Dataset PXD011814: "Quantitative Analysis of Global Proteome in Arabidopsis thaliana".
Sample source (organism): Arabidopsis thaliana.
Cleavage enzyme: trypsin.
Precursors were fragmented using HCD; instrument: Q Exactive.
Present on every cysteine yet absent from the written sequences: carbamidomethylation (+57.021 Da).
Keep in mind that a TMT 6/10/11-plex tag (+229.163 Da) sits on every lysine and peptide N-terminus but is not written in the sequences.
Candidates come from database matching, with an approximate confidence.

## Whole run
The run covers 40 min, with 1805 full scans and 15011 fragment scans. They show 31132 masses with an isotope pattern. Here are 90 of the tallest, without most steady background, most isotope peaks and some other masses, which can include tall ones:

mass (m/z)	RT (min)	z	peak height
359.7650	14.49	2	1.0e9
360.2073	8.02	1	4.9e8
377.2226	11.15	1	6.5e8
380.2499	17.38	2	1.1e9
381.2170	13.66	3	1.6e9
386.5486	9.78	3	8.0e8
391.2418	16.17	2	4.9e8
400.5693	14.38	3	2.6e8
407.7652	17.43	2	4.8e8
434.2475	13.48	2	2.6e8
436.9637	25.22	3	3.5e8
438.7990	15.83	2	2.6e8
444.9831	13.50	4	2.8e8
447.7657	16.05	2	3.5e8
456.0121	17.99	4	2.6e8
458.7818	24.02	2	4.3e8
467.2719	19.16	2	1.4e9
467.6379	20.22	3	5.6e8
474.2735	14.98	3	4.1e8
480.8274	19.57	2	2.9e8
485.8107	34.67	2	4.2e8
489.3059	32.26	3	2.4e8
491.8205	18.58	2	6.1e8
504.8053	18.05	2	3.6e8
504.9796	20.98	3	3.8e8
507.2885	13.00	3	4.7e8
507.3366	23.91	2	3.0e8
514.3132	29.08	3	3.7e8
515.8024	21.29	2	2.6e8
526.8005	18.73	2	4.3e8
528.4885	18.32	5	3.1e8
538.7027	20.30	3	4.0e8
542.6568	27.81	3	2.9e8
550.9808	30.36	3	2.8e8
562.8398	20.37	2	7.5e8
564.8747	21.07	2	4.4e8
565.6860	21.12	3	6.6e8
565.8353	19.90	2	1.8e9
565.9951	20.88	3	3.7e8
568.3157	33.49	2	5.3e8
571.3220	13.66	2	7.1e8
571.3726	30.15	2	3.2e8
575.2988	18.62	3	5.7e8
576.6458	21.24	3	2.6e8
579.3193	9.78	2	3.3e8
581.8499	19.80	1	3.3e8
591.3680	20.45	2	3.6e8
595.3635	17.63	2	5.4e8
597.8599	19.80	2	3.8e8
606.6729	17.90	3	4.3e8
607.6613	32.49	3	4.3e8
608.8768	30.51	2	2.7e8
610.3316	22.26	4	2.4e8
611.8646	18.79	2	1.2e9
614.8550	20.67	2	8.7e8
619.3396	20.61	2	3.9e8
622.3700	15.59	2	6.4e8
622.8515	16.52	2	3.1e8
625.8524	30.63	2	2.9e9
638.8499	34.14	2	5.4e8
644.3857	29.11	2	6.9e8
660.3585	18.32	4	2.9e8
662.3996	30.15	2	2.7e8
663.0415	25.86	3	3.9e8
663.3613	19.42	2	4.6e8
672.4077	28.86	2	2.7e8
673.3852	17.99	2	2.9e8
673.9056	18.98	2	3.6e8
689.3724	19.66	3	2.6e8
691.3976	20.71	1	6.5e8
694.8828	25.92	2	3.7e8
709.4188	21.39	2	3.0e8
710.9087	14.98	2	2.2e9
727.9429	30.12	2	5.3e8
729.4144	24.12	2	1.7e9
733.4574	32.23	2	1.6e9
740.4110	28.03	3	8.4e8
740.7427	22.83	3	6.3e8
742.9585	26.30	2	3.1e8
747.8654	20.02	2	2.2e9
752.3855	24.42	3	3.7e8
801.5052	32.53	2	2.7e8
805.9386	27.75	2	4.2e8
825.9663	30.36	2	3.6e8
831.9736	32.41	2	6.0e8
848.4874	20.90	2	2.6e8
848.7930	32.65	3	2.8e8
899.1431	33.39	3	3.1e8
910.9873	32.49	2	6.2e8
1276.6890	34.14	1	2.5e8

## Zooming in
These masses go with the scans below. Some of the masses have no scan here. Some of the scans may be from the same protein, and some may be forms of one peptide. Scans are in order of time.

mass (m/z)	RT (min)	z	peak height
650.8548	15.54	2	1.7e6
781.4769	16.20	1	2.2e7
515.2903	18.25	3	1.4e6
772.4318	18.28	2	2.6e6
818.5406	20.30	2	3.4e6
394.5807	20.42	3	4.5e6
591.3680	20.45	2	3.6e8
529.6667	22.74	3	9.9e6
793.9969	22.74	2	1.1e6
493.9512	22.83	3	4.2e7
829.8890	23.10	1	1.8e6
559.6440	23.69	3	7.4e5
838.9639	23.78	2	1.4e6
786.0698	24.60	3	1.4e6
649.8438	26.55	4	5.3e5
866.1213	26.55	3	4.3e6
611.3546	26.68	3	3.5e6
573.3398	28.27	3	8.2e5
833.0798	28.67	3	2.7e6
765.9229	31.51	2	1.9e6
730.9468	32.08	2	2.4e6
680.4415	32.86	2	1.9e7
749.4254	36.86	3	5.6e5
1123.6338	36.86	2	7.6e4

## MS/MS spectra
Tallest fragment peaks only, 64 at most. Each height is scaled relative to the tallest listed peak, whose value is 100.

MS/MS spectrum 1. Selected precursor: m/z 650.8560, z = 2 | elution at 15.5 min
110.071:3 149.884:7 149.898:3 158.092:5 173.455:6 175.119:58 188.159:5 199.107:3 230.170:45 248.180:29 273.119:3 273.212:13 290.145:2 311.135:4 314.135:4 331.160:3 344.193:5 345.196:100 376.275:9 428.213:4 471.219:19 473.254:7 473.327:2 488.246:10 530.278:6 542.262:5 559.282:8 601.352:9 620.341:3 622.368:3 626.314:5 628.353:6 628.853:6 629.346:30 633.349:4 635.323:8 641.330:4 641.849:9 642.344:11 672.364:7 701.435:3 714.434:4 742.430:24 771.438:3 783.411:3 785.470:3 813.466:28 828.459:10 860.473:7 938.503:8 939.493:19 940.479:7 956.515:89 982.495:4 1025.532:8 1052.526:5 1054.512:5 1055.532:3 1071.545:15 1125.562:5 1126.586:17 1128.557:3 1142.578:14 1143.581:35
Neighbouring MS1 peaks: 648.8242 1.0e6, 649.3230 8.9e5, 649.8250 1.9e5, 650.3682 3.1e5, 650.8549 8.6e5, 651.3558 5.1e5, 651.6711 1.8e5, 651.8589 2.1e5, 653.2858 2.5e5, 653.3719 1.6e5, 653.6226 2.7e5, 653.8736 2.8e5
Peptide candidates:
  N(deam)QGVIAPTDR | firm, 99%
Protein: Threonine synthase 1, chloroplastic (TS1, Q9S7B5)
Fragment assignments:
* 158.09 = y1-NH3
* 175.12 = y1
* 199.11 = internal PT
* 230.17 = tag ion
* 273.12 = y2-NH3
* 290.15 = y2
* 314.14 = internal PTD
* 345.20 = b1
* 471.22 = y4-NH3
* 473.25 = b2
* 488.25 = y4
* 530.28 = b3
* 542.26 = y5-NH3
* 559.28 = y5
* 601.35 = a4
* 629.35 = b4
* 641.85 = parent-H2O^2
* 642.34 = parent-NH3^2
* 672.36 = y6
* 714.43 = a5
* 742.43 = b5
* 771.44 = y7
* 785.47 = a6
* 813.47 = b6
* 828.46 = y8
* 938.50 = y9-H2O
* 939.49 = y9-NH3
* 956.52 = y9
* 1126.59 = b9

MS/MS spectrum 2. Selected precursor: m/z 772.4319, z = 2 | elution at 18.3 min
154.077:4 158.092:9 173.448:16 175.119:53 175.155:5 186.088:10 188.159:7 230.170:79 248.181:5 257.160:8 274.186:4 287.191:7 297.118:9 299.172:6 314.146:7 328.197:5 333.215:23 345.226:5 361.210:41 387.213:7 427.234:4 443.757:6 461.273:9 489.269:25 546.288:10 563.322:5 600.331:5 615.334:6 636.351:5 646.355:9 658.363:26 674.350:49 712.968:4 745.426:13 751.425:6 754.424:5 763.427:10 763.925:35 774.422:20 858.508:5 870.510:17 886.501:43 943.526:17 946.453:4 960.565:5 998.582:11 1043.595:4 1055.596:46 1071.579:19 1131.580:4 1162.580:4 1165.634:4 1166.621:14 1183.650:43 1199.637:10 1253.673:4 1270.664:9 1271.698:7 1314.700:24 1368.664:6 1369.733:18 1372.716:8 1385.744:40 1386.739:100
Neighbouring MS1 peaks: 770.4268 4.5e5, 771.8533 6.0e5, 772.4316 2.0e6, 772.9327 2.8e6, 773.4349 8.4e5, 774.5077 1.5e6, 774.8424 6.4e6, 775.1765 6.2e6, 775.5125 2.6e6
Peptide candidates:
  MQGQVIGQQAVR | firm, 99%
Protein: Polyadenylate-binding protein RBP47B' (RBP47B', Q8VXZ9)
Fragment assignments:
* 158.09 = y1-NH3
* 175.12 = y1
* 186.09 = internal QG
* 230.17 = tag ion
* 257.16 = y2-NH3
* 274.19 = y2
* 299.17 = internal IGQ
* 314.15 = internal QGQ
* 328.20 = y3-NH3
* 333.22 = a1
* 345.23 = y3
* 361.21 = b1
* 461.27 = a2
* 489.27 = b2
* 546.29 = b3
* 646.36 = a4
* 658.36 = y6
* 674.35 = b4
* 754.42 = y7-NH3
* 763.43 = parent-H2O^2
* 763.93 = parent-NH3^2
* 858.51 = a6
* 870.51 = y8
* 886.50 = b6
* 943.53 = b7
* 998.58 = y9
* 1055.60 = y10
* 1071.58 = b8
* 1166.62 = y11-NH3
* 1183.65 = y11
* 1199.64 = b9
* 1270.66 = b10
* 1369.73 = b11

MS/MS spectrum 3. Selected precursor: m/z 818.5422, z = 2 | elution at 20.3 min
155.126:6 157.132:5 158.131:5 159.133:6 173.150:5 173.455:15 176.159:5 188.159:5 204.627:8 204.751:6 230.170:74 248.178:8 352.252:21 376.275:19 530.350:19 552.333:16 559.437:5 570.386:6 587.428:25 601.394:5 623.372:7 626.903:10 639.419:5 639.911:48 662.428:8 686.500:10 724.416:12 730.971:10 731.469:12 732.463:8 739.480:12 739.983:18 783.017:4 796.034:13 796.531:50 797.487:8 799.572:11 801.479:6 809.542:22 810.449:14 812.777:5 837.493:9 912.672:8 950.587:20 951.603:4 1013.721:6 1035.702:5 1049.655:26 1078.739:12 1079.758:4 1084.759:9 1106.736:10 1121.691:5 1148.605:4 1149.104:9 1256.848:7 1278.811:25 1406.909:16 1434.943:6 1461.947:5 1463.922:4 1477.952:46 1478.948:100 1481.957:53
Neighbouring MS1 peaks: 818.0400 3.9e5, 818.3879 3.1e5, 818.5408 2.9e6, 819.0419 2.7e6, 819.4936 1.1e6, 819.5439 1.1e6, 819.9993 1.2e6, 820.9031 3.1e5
Peptide candidates:
  KVLSVAGFK | tentative, 60%
Protein: KRR1 family protein (At3g24080, F4J5D3), if the peptide is right
Fragment assignments:
* 230.17 = tag ion
* 376.28 = y1
* 559.44 = a1
* 587.43 = b1
* 686.50 = b2
* 809.54 = parent-H2O^2
* 950.59 = y7
* 1049.66 = y8

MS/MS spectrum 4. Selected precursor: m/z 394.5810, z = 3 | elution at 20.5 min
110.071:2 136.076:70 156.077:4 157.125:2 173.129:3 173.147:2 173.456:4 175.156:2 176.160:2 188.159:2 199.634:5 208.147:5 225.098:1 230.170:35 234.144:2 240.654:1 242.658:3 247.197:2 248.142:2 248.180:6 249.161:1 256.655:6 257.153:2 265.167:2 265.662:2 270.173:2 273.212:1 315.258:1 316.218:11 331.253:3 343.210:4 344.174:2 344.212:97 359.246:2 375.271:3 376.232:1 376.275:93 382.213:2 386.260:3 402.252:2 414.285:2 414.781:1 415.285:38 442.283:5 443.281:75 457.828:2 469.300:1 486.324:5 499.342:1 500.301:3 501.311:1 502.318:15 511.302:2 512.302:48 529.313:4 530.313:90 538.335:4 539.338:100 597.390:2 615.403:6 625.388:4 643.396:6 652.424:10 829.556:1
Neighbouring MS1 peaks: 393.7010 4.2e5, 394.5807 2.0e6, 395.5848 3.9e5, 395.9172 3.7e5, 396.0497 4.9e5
Peptide candidates:
  TAGALYK | speculative, 25%
Protein: Uncharacterized protein At4g04980 (At4g04980, Q1PEB4), if the peptide is right
Fragment assignments:
* 136.08 = imm(Y)
* 230.17 = tag ion
* 270.17 = y2^2
* 359.25 = y1-NH3
* 376.28 = y1
* 402.25 = b2
* 502.32 = a4
* 512.30 = b4-H2O
* 530.31 = b4
* 539.34 = y2
* 615.40 = a5
* 625.39 = b5-H2O
* 643.40 = b5
* 652.42 = y3

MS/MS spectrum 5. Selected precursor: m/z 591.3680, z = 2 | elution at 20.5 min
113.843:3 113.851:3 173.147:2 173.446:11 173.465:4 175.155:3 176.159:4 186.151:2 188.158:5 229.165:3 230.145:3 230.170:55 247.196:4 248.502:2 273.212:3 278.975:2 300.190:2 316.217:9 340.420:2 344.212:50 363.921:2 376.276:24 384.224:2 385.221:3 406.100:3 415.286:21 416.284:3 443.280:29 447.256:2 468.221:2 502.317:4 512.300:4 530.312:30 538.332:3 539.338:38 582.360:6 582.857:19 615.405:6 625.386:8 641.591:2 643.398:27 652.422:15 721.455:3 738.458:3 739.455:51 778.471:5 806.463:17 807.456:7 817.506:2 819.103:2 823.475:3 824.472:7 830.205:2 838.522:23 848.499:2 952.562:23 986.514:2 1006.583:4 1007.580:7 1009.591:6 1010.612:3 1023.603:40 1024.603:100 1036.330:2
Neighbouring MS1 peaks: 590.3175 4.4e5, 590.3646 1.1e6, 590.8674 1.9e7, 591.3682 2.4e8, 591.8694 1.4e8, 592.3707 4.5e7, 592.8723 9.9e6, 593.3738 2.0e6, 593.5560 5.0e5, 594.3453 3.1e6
Peptide candidates: unidentified

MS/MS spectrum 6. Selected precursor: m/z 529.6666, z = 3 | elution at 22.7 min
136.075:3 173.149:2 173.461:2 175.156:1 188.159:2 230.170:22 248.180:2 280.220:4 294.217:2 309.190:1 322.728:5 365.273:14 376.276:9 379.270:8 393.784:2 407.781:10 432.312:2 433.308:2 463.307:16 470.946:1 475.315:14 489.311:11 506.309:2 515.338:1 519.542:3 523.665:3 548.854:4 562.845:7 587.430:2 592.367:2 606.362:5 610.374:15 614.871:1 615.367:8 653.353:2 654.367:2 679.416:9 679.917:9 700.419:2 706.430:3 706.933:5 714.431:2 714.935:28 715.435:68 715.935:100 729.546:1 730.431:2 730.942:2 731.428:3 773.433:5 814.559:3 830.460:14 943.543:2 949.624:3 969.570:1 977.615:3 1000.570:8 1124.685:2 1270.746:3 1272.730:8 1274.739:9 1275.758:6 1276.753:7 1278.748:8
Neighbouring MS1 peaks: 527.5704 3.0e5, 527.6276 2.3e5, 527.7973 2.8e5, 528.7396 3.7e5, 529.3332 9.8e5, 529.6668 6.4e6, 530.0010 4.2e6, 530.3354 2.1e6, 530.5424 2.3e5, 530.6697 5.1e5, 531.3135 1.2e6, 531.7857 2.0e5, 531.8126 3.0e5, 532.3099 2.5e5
Peptide candidates:
  KGLGYFSK | firm, 99%
Protein: ATP synthase subunit a, chloroplastic (atpI, P56758)
Fragment assignments:
* 136.08 = imm(Y)
* 230.17 = tag ion
* 294.22 = b1^2
* 322.73 = b2^2
* 376.28 = y1
* 379.27 = b3^2
* 407.78 = b4^2
* 463.31 = y2
* 489.31 = b5^2
* 523.67 = parent-H2O^3
* 562.85 = b6^2
* 587.43 = b1
* 592.37 = y3-H2O
* 606.36 = b7^2
* 610.37 = y3
* 773.43 = y4
* 814.56 = b4
* 830.46 = y5
* 943.54 = y6
* 949.62 = a5
* 977.62 = b5
* 1000.57 = y7
* 1124.69 = b6

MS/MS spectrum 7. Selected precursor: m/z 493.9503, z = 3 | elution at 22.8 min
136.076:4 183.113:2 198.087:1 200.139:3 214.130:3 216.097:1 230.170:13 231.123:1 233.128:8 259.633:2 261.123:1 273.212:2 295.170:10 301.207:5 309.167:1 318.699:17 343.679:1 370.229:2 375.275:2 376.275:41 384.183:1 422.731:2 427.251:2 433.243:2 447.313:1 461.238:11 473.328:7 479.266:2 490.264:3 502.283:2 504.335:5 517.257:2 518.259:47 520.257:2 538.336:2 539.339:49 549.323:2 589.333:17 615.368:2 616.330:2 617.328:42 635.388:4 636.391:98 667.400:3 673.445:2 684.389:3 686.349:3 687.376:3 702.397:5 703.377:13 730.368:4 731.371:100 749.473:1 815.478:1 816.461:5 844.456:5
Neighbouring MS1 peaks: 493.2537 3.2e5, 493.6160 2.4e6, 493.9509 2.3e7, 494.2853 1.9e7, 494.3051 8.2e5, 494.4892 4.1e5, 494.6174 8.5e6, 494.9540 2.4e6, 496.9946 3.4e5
Peptide candidates:
  ACGVNIPYK | firm, 99%
Protein: Non-specific lipid-transfer protein 1 (LTP1, Q42589)
Fragment assignments:
* 136.08 = imm(Y)
* 230.17 = tag ion
* 233.13 = internal PY-CO
* 261.12 = internal PY
* 273.21 = a1
* 301.21 = b1
* 318.70 = y3^2
* 376.28 = y1
* 433.24 = a2
* 461.24 = b2
* 490.26 = a3
* 518.26 = b3
* 539.34 = y2
* 589.33 = a4
* 617.33 = b4
* 636.39 = y3
* 703.38 = a5
* 731.37 = b5
* 749.47 = y4
* 816.46 = a6
* 844.46 = b6

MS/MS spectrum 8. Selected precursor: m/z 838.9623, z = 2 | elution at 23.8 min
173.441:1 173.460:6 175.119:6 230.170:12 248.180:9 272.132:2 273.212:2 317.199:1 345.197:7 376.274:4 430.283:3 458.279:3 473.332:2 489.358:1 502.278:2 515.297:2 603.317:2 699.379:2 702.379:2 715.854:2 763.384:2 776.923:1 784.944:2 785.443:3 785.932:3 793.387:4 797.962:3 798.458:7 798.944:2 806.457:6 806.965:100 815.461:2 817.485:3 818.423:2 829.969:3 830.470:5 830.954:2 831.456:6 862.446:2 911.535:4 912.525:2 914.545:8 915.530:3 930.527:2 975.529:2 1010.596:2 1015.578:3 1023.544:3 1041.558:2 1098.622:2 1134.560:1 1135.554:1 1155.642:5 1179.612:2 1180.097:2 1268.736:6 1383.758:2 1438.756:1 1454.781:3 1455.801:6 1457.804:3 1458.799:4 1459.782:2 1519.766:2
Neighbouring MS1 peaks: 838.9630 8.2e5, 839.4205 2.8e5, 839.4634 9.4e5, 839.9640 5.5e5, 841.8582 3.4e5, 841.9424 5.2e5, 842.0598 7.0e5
Peptide candidates:
  DLGM(ox)TVLVSQVNR | firm, 99%
Protein: Threonine synthase 1, chloroplastic (TS1, Q9S7B5)
Fragment assignments:
* 175.12 = y1
* 230.17 = tag ion
* 272.13 = y2-NH3
* 317.20 = a1
* 345.20 = b1
* 430.28 = a2
* 458.28 = b2
* 515.30 = b3
* 603.32 = y5
* 699.38 = b5-CH4SO
* 702.38 = y6
* 763.38 = b5
* 798.46 = y7-NH3
* 815.46 = y7
* 829.97 = parent-H2O^2
* 830.47 = parent-H2O^2+i
* 862.45 = b6
* 911.54 = b7-CH4SO
* 914.55 = y8
* 975.53 = b7
* 1010.60 = b8-CH4SO
* 1015.58 = y9
* 1098.62 = y10-CH4SO
* 1155.64 = y11-CH4SO

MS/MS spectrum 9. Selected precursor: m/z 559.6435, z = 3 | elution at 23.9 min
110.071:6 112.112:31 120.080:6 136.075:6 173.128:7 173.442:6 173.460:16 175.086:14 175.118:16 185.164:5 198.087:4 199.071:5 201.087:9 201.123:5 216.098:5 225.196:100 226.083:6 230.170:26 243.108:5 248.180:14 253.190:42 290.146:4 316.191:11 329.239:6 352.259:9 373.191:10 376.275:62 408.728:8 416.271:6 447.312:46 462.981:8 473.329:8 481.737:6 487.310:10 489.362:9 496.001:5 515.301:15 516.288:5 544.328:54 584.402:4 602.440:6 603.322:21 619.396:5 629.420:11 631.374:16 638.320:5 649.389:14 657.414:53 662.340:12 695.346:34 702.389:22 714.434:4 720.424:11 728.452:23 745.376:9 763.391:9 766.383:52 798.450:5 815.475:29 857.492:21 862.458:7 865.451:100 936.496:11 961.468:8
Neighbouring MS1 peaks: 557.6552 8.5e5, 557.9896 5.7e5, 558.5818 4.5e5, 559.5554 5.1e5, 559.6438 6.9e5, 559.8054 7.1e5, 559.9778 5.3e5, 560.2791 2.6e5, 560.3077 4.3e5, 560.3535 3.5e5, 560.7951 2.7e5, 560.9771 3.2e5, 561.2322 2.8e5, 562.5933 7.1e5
Same neutral mass as scan 8, in a different charge state and at about the same time. Recurring here: scan 8's b3, b5, b6, y1, y5, y6 and y7.
Peptide candidates:
  DLGM(ox)TVLVSQVNR | good, 90%
Protein: Threonine synthase 1, chloroplastic (TS1, Q9S7B5)
Fragment assignments:
* 175.12 = y1
* 230.17 = tag ion
* 487.31 = a3
* 515.30 = b3
* 516.29 = y4
* 603.32 = y5
* 662.34 = b4
* 702.39 = y6
* 745.38 = b5-H2O
* 763.39 = b5
* 798.45 = y7-NH3
* 815.48 = y7
* 862.46 = b6

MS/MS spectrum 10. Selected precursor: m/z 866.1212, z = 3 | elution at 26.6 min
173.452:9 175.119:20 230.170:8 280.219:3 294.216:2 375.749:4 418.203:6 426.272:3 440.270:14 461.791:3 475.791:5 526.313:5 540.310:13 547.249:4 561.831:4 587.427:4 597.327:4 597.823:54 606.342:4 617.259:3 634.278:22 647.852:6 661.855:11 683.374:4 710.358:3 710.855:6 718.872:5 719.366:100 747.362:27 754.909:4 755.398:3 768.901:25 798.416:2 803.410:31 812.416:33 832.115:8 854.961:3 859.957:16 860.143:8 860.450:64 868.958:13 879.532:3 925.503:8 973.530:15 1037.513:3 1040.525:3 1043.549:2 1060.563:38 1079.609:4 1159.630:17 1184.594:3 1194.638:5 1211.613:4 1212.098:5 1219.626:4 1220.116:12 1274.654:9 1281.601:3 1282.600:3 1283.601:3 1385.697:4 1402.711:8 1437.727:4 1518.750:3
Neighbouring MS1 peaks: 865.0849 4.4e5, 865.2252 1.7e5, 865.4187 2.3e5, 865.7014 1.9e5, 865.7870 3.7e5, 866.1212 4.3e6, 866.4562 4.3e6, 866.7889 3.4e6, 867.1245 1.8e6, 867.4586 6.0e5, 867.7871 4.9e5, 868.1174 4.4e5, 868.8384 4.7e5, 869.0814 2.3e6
Peptide candidates:
  KYEAEDQDVSLLLSEQDR | firm, 99%
Protein: Eukaryotic translation initiation factor 3 subunit B (TIF3B1, Q9C5Z1)
Fragment assignments:
* 175.12 = y1
* 230.17 = tag ion
* 294.22 = b1^2
* 375.75 = b2^2
* 418.20 = y3
* 440.27 = b3^2
* 475.79 = b4^2
* 540.31 = b5^2
* 547.25 = y4
* 587.43 = b1
* 597.82 = b6^2
* 634.28 = y5
* 661.86 = b7^2
* 710.36 = b8-H2O^2
* 710.86 = b8-NH3^2
* 719.37 = b8^2
* 747.36 = y6
* 768.90 = b9^2
* 803.41 = b10-H2O^2
* 812.42 = b10^2
* 859.96 = b11-H2O^2
* 860.45 = y7
* 868.96 = b11^2
* 879.53 = b3
* 925.50 = b12^2
* 973.53 = y8
* 1060.56 = y9
* 1079.61 = b5
* 1159.63 = y10
* 1194.64 = b6
* 1211.61 = b17^2
* 1274.65 = y11
* 1385.70 = y12-NH3
* 1402.71 = y12
* 1437.73 = b8

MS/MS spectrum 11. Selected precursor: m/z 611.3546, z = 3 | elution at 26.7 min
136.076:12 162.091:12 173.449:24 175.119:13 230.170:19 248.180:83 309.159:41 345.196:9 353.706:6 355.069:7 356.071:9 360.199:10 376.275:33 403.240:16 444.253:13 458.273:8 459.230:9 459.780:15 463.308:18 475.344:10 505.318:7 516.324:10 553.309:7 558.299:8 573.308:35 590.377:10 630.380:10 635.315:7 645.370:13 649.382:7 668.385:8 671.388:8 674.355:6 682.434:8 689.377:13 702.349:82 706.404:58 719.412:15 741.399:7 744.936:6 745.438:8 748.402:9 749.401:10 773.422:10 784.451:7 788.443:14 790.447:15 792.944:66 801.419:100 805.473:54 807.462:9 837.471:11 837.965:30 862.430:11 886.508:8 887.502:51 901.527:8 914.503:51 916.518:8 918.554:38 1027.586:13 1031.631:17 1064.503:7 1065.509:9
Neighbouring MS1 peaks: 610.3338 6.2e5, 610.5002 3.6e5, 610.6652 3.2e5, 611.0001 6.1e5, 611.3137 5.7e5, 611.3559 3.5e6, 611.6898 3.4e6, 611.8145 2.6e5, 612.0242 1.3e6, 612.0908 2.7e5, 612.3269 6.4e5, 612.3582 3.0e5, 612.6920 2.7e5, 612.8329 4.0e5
Peptide candidates:
  VQ(deam)DEVRTVLGEK | good, 95%
Protein: Cytochrome P450 71B23 (CYP71B23, Q9LTM0)
Fragment assignments:
* 230.17 = tag ion
* 376.28 = y1
* 505.32 = y2
* 516.32 = y7^2
* 573.31 = b3
* 630.38 = y9^2
* 674.36 = a4
* 702.35 = b4
* 773.42 = a5
* 801.42 = b5

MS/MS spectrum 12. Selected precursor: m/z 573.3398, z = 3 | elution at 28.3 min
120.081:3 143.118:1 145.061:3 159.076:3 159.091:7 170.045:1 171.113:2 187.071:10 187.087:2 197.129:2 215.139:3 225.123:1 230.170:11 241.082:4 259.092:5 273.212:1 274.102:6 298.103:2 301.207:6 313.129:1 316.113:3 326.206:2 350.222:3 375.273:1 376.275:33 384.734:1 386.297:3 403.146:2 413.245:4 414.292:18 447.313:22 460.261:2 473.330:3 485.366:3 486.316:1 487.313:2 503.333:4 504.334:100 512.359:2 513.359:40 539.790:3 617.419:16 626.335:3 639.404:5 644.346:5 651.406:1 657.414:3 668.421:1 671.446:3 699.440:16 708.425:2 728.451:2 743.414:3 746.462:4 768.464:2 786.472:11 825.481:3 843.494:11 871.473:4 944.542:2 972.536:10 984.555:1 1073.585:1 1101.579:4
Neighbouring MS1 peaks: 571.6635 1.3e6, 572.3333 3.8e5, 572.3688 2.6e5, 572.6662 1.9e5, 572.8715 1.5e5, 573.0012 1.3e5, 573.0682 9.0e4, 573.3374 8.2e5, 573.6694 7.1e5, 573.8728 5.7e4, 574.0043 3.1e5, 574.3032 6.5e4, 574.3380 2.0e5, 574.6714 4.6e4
Peptide candidates:
  AIVWSGEELGAK | good, 90%
  RTSPPFGLEGAK | speculative, 5%
Protein: Elongation factor G, chloroplastic (CPEFG, Q9SI75)
Fragment assignments (first sequence):
* 143.12 = internal LG-CO
* 145.06 = internal SG
* 159.08 = internal GE-CO
* 159.09 = imm(W)
* 171.11 = internal LG
* 187.07 = internal GE
* 230.17 = tag ion
* 241.08 = internal EE-H2O
* 259.09 = internal EE
* 273.21 = a1
* 274.10 = internal SGE
* 298.10 = internal GEE-H2O
* 301.21 = b1
* 316.11 = internal GEE
* 376.28 = y1
* 386.30 = a2
* 403.15 = internal SGEE
* 414.29 = b2
* 447.31 = y2
* 485.37 = a3
* 487.31 = y3-NH3
* 504.33 = y3
* 513.36 = b3
* 617.42 = y4
* 644.35 = y10-NH3^2
* 671.45 = a4
* 699.44 = b4
* 728.45 = y5-H2O
* 746.46 = y5
* 768.46 = b5-H2O
* 786.47 = b5
* 825.48 = b6-H2O
* 843.49 = b6
* 944.54 = a7
* 972.54 = b7
* 1073.59 = a8
* 1101.58 = b8

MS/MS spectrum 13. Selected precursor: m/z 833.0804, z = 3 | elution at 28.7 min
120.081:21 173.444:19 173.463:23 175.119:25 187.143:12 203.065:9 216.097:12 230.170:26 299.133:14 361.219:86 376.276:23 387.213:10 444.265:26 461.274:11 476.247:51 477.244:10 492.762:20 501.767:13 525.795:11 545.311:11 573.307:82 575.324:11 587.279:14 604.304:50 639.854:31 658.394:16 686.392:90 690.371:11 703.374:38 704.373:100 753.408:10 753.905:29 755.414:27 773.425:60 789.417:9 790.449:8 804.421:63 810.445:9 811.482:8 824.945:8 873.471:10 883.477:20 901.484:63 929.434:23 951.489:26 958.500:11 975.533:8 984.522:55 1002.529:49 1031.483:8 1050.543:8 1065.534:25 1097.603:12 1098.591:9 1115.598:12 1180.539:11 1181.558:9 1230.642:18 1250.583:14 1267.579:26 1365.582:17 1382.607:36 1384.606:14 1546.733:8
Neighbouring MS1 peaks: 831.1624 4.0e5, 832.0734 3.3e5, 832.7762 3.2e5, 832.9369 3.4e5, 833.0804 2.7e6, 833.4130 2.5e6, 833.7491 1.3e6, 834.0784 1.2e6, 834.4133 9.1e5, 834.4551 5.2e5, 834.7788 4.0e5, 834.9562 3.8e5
Peptide candidates:
  VDEISQTIDSDNFTVQN(deam)SVR | firm, 99%
Protein: Probable plastid-lipid-associated protein 2, chloroplastic (PAP2, O49629)
Fragment assignments:
* 120.08 = imm(F)
* 175.12 = y1
* 203.07 = internal DS
* 216.10 = internal SQ
* 230.17 = tag ion
* 361.22 = y3
* 444.27 = b2
* 476.25 = y4
* 545.31 = a3
* 573.31 = b3
* 587.28 = y5-NH3
* 604.30 = y5
* 658.39 = a4
* 686.39 = b4
* 703.37 = y6
* 755.41 = b5-H2O
* 773.43 = b5
* 804.42 = y7
* 883.48 = b6-H2O
* 901.48 = b6
* 951.49 = y8
* 984.52 = b7-H2O
* 1002.53 = b7
* 1065.53 = y9
* 1097.60 = b8-H2O
* 1098.59 = b8-NH3
* 1230.64 = b9
* 1267.58 = y11
* 1365.58 = y12-NH3
* 1382.61 = y12
* 1546.73 = b12

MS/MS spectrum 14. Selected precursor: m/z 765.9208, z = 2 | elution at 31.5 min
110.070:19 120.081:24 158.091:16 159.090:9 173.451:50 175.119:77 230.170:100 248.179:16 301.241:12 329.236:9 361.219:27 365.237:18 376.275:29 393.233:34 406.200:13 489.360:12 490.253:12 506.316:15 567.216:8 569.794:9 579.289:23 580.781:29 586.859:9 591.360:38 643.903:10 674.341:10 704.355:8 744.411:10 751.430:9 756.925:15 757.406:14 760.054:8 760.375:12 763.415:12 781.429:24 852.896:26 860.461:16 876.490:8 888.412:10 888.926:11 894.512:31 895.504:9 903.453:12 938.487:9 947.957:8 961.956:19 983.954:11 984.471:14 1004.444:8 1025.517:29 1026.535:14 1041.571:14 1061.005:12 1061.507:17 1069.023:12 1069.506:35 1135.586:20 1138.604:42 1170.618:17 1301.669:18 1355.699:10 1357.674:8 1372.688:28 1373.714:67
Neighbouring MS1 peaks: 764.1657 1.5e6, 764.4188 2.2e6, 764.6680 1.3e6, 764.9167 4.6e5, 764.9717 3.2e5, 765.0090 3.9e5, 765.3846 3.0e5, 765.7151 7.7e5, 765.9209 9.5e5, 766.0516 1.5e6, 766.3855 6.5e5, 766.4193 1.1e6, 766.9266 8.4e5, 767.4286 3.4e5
Peptide candidates:
  YLSTSLFESVR | firm, 99%
Protein: Bifunctional L-3-cyanoalanine synthase/cysteine synthase D1 (CYSD1, Q9S6Z7)
Fragment assignments:
* 120.08 = imm(F)
* 158.09 = y1-NH3
* 175.12 = y1
* 230.17 = tag ion
* 361.22 = y3
* 365.24 = a1
* 393.23 = b1
* 490.25 = y4
* 506.32 = b2
* 756.93 = parent-H2O^2
* 757.41 = parent-NH3^2
* 763.42 = b5-H2O
* 781.43 = b5
* 876.49 = b6-H2O
* 894.51 = b6
* 938.49 = y8
* 1025.52 = y9
* 1041.57 = b7
* 1138.60 = y10
* 1170.62 = b8

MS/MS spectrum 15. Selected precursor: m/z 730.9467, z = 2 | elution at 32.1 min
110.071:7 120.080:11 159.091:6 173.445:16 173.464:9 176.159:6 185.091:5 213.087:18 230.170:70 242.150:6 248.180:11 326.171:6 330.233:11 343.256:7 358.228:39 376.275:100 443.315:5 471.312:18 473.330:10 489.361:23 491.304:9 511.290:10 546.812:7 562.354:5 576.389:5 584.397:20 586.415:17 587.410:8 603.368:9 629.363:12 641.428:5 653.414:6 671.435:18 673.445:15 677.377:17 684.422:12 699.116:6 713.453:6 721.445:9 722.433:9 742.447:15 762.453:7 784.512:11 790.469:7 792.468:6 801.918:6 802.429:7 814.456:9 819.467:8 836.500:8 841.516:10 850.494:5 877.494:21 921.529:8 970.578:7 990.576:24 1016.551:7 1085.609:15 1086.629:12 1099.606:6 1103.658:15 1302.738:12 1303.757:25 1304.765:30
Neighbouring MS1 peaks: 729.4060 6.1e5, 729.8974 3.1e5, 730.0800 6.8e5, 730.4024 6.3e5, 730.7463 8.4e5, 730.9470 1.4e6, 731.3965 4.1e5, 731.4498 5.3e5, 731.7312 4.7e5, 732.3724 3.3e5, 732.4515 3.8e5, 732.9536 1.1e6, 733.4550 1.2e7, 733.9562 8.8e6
Peptide candidates:
  QILSIWDK | firm, 99%
Protein: Probable fructokinase-4 (At3g59480, Q9M1B9)
Fragment assignments:
* 159.09 = imm(W)
* 230.17 = tag ion
* 330.23 = a1
* 358.23 = b1
* 376.28 = y1
* 443.32 = a2
* 471.31 = b2
* 491.30 = y2
* 584.40 = b3
* 653.41 = b4-H2O
* 671.44 = b4
* 677.38 = y3
* 722.43 = parent-NH3^2
* 784.51 = b5
* 790.47 = y4
* 877.49 = y5
* 970.58 = b6
* 990.58 = y6
* 1085.61 = b7
* 1086.63 = y7-NH3
* 1103.66 = y7

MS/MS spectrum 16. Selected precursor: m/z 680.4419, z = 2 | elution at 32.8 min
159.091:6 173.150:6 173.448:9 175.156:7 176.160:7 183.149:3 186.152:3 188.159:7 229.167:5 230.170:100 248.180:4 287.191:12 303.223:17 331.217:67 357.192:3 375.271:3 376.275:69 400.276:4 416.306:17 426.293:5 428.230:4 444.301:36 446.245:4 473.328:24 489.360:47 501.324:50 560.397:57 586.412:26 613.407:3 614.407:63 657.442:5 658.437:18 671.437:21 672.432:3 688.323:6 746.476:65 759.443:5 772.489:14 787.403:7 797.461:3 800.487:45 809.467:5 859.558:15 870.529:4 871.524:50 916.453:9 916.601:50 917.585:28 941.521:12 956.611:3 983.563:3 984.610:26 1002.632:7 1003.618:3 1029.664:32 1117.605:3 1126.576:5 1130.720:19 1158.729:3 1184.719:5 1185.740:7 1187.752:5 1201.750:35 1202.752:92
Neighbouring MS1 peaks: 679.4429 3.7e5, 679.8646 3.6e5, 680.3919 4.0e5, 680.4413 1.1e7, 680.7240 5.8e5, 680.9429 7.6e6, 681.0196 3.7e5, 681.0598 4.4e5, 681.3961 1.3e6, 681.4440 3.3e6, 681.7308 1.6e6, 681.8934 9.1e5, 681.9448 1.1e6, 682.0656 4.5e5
Peptide candidates:
  TIGLWALK | firm, 99%
Protein: Probable mitochondrial saccharopine dehydrogenase-like oxidoreductase At5g39410 (At5g39410, Q8LGI2)
Fragment assignments:
* 159.09 = imm(W)
* 230.17 = tag ion
* 303.22 = a1
* 331.22 = b1
* 357.19 = internal GLW
* 376.28 = y1
* 416.31 = a2
* 426.29 = b2-H2O
* 428.23 = internal GLWA
* 444.30 = b2
* 473.33 = a3
* 489.36 = y2
* 501.32 = b3
* 560.40 = y3
* 586.41 = a4
* 614.41 = b4
* 671.44 = parent-H2O^2
* 746.48 = y4
* 772.49 = a5
* 800.49 = b5
* 859.56 = y5
* 871.52 = b6
* 956.61 = a7
* 984.61 = b7
* 1029.66 = y7

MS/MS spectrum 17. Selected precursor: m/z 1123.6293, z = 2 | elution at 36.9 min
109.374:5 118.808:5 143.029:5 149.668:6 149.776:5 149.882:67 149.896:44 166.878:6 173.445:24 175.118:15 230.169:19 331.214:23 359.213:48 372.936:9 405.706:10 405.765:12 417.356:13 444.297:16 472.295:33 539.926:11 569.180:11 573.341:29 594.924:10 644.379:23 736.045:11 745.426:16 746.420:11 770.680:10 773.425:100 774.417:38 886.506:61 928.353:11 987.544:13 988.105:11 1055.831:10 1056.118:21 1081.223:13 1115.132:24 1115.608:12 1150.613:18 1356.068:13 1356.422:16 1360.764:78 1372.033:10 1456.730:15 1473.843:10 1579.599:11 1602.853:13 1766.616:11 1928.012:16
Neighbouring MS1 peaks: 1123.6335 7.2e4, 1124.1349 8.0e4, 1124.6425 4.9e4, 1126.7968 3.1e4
Peptide candidates:
  EITAELPIYLANSLNSLR | firm, 99%
Protein: Threonine synthase 1, chloroplastic (TS1, Q9S7B5)
Fragment assignments:
* 175.12 = y1
* 230.17 = tag ion
* 331.21 = a1
* 359.21 = b1
* 444.30 = a2
* 472.30 = b2
* 573.34 = b3
* 644.38 = b4
* 745.43 = a5
* 773.43 = b5
* 886.51 = b6
* 987.54 = y9
* 1115.13 = parent-NH3^2
* 1150.61 = y10
* 1360.76 = y12
* 1473.84 = y13
* 1602.85 = y14

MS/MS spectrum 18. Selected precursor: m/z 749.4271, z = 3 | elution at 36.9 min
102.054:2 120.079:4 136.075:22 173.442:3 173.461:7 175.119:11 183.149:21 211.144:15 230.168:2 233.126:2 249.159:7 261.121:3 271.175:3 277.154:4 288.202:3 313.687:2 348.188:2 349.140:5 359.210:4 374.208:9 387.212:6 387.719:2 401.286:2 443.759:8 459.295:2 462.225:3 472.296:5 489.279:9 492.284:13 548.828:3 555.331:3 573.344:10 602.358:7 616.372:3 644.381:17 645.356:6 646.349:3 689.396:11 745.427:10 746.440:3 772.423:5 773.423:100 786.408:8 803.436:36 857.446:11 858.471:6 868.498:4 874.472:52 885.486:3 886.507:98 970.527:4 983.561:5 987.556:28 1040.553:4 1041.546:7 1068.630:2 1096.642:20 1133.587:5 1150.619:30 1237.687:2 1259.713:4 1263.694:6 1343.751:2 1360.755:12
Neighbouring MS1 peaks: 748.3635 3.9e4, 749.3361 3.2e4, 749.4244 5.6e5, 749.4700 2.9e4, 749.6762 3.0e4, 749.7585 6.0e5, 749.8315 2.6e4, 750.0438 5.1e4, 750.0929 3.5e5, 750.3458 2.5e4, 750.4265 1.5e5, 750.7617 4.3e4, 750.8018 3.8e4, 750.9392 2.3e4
The same neutral mass as scan 17, in a different charge state and at about the same time. The peaks in common include scan 17's b3, b4, b5, b6, y1, y9, y10 and y12.
Peptide candidates:
  EITAELPIYLANSLNSLR | firm, 99%
Protein: Threonine synthase 1, chloroplastic (TS1, Q9S7B5)
Fragment assignments:
* 102.05 = imm(E)
* 136.08 = imm(Y)
* 175.12 = y1
* 183.15 = internal LP-CO
* 211.14 = internal LP
* 230.17 = tag ion
* 249.16 = internal IY-CO
* 271.18 = y2-NH3
* 277.15 = internal IY
* 288.20 = y2
* 348.19 = internal YLA
* 359.21 = b1
* 374.21 = internal PIY
* 472.30 = b2
* 489.28 = y4
* 555.33 = b3-H2O
* 573.34 = b3
* 602.36 = y5
* 644.38 = b4
* 689.40 = y6
* 745.43 = a5
* 773.42 = b5
* 786.41 = y7-NH3
* 803.44 = y7
* 857.45 = y8-NH3
* 868.50 = b6-H2O
* 874.47 = y8
* 886.51 = b6
* 970.53 = y9-NH3
* 983.56 = b7
* 987.56 = y9
* 1096.64 = b8
* 1133.59 = y10-NH3
* 1150.62 = y10
* 1259.71 = b9
* 1263.69 = y11
* 1360.76 = y12

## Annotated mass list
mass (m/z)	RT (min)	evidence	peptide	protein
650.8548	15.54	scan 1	N(deam)QGVIAPTDR	TS1
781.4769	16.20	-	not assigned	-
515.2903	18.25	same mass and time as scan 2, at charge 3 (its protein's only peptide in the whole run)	MQGQVIGQQAVR	RBP47B' (rests on one peptide)
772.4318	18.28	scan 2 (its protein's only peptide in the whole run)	MQGQVIGQQAVR	RBP47B' (rests on one peptide)
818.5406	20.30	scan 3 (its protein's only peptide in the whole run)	KVLSVAGFK (uncertain)	KRR1 family protein (F4J5D3), if the peptide is right (rests on one peptide)
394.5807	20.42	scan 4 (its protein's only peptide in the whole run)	TAGALYK (only a guess)	At4g04980, if the peptide is right (rests on one peptide)
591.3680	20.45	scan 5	not assigned	-
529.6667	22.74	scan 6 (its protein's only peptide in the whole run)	KGLGYFSK	atpI (rests on one peptide)
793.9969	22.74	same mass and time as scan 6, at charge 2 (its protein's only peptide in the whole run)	KGLGYFSK	atpI (rests on one peptide)
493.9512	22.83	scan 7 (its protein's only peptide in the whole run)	ACGVNIPYK	LTP1 (rests on one peptide)
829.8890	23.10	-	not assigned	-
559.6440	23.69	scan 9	DLGM(ox)TVLVSQVNR	TS1
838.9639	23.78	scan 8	DLGM(ox)TVLVSQVNR	TS1
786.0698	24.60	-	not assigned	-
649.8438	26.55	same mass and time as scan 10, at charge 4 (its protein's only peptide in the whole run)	KYEAEDQDVSLLLSEQDR	TIF3B1 (rests on one peptide)
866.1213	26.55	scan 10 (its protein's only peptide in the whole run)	KYEAEDQDVSLLLSEQDR	TIF3B1 (rests on one peptide)
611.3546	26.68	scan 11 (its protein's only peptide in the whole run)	VQ(deam)DEVRTVLGEK	CYP71B23 (rests on one peptide)
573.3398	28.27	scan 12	AIVWSGEELGAK	CPEFG
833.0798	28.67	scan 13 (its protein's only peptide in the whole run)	VDEISQTIDSDNFTVQN(deam)SVR	PAP2 (rests on one peptide)
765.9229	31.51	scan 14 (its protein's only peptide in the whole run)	YLSTSLFESVR	CYSD1 (rests on one peptide)
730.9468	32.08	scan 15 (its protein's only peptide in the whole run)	QILSIWDK	At3g59480 (rests on one peptide)
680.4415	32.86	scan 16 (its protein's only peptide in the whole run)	TIGLWALK	At5g39410 (rests on one peptide)
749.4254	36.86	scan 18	EITAELPIYLANSLNSLR	TS1
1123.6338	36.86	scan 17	EITAELPIYLANSLNSLR	TS1

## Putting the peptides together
- Scans 1, 8, 9, 17 and 18: 3 peptides of Threonine synthase 1, chloroplastic (TS1, Q9S7B5). These scans cover residues 204-216, 290-307 and 457-466 of its 526 residues.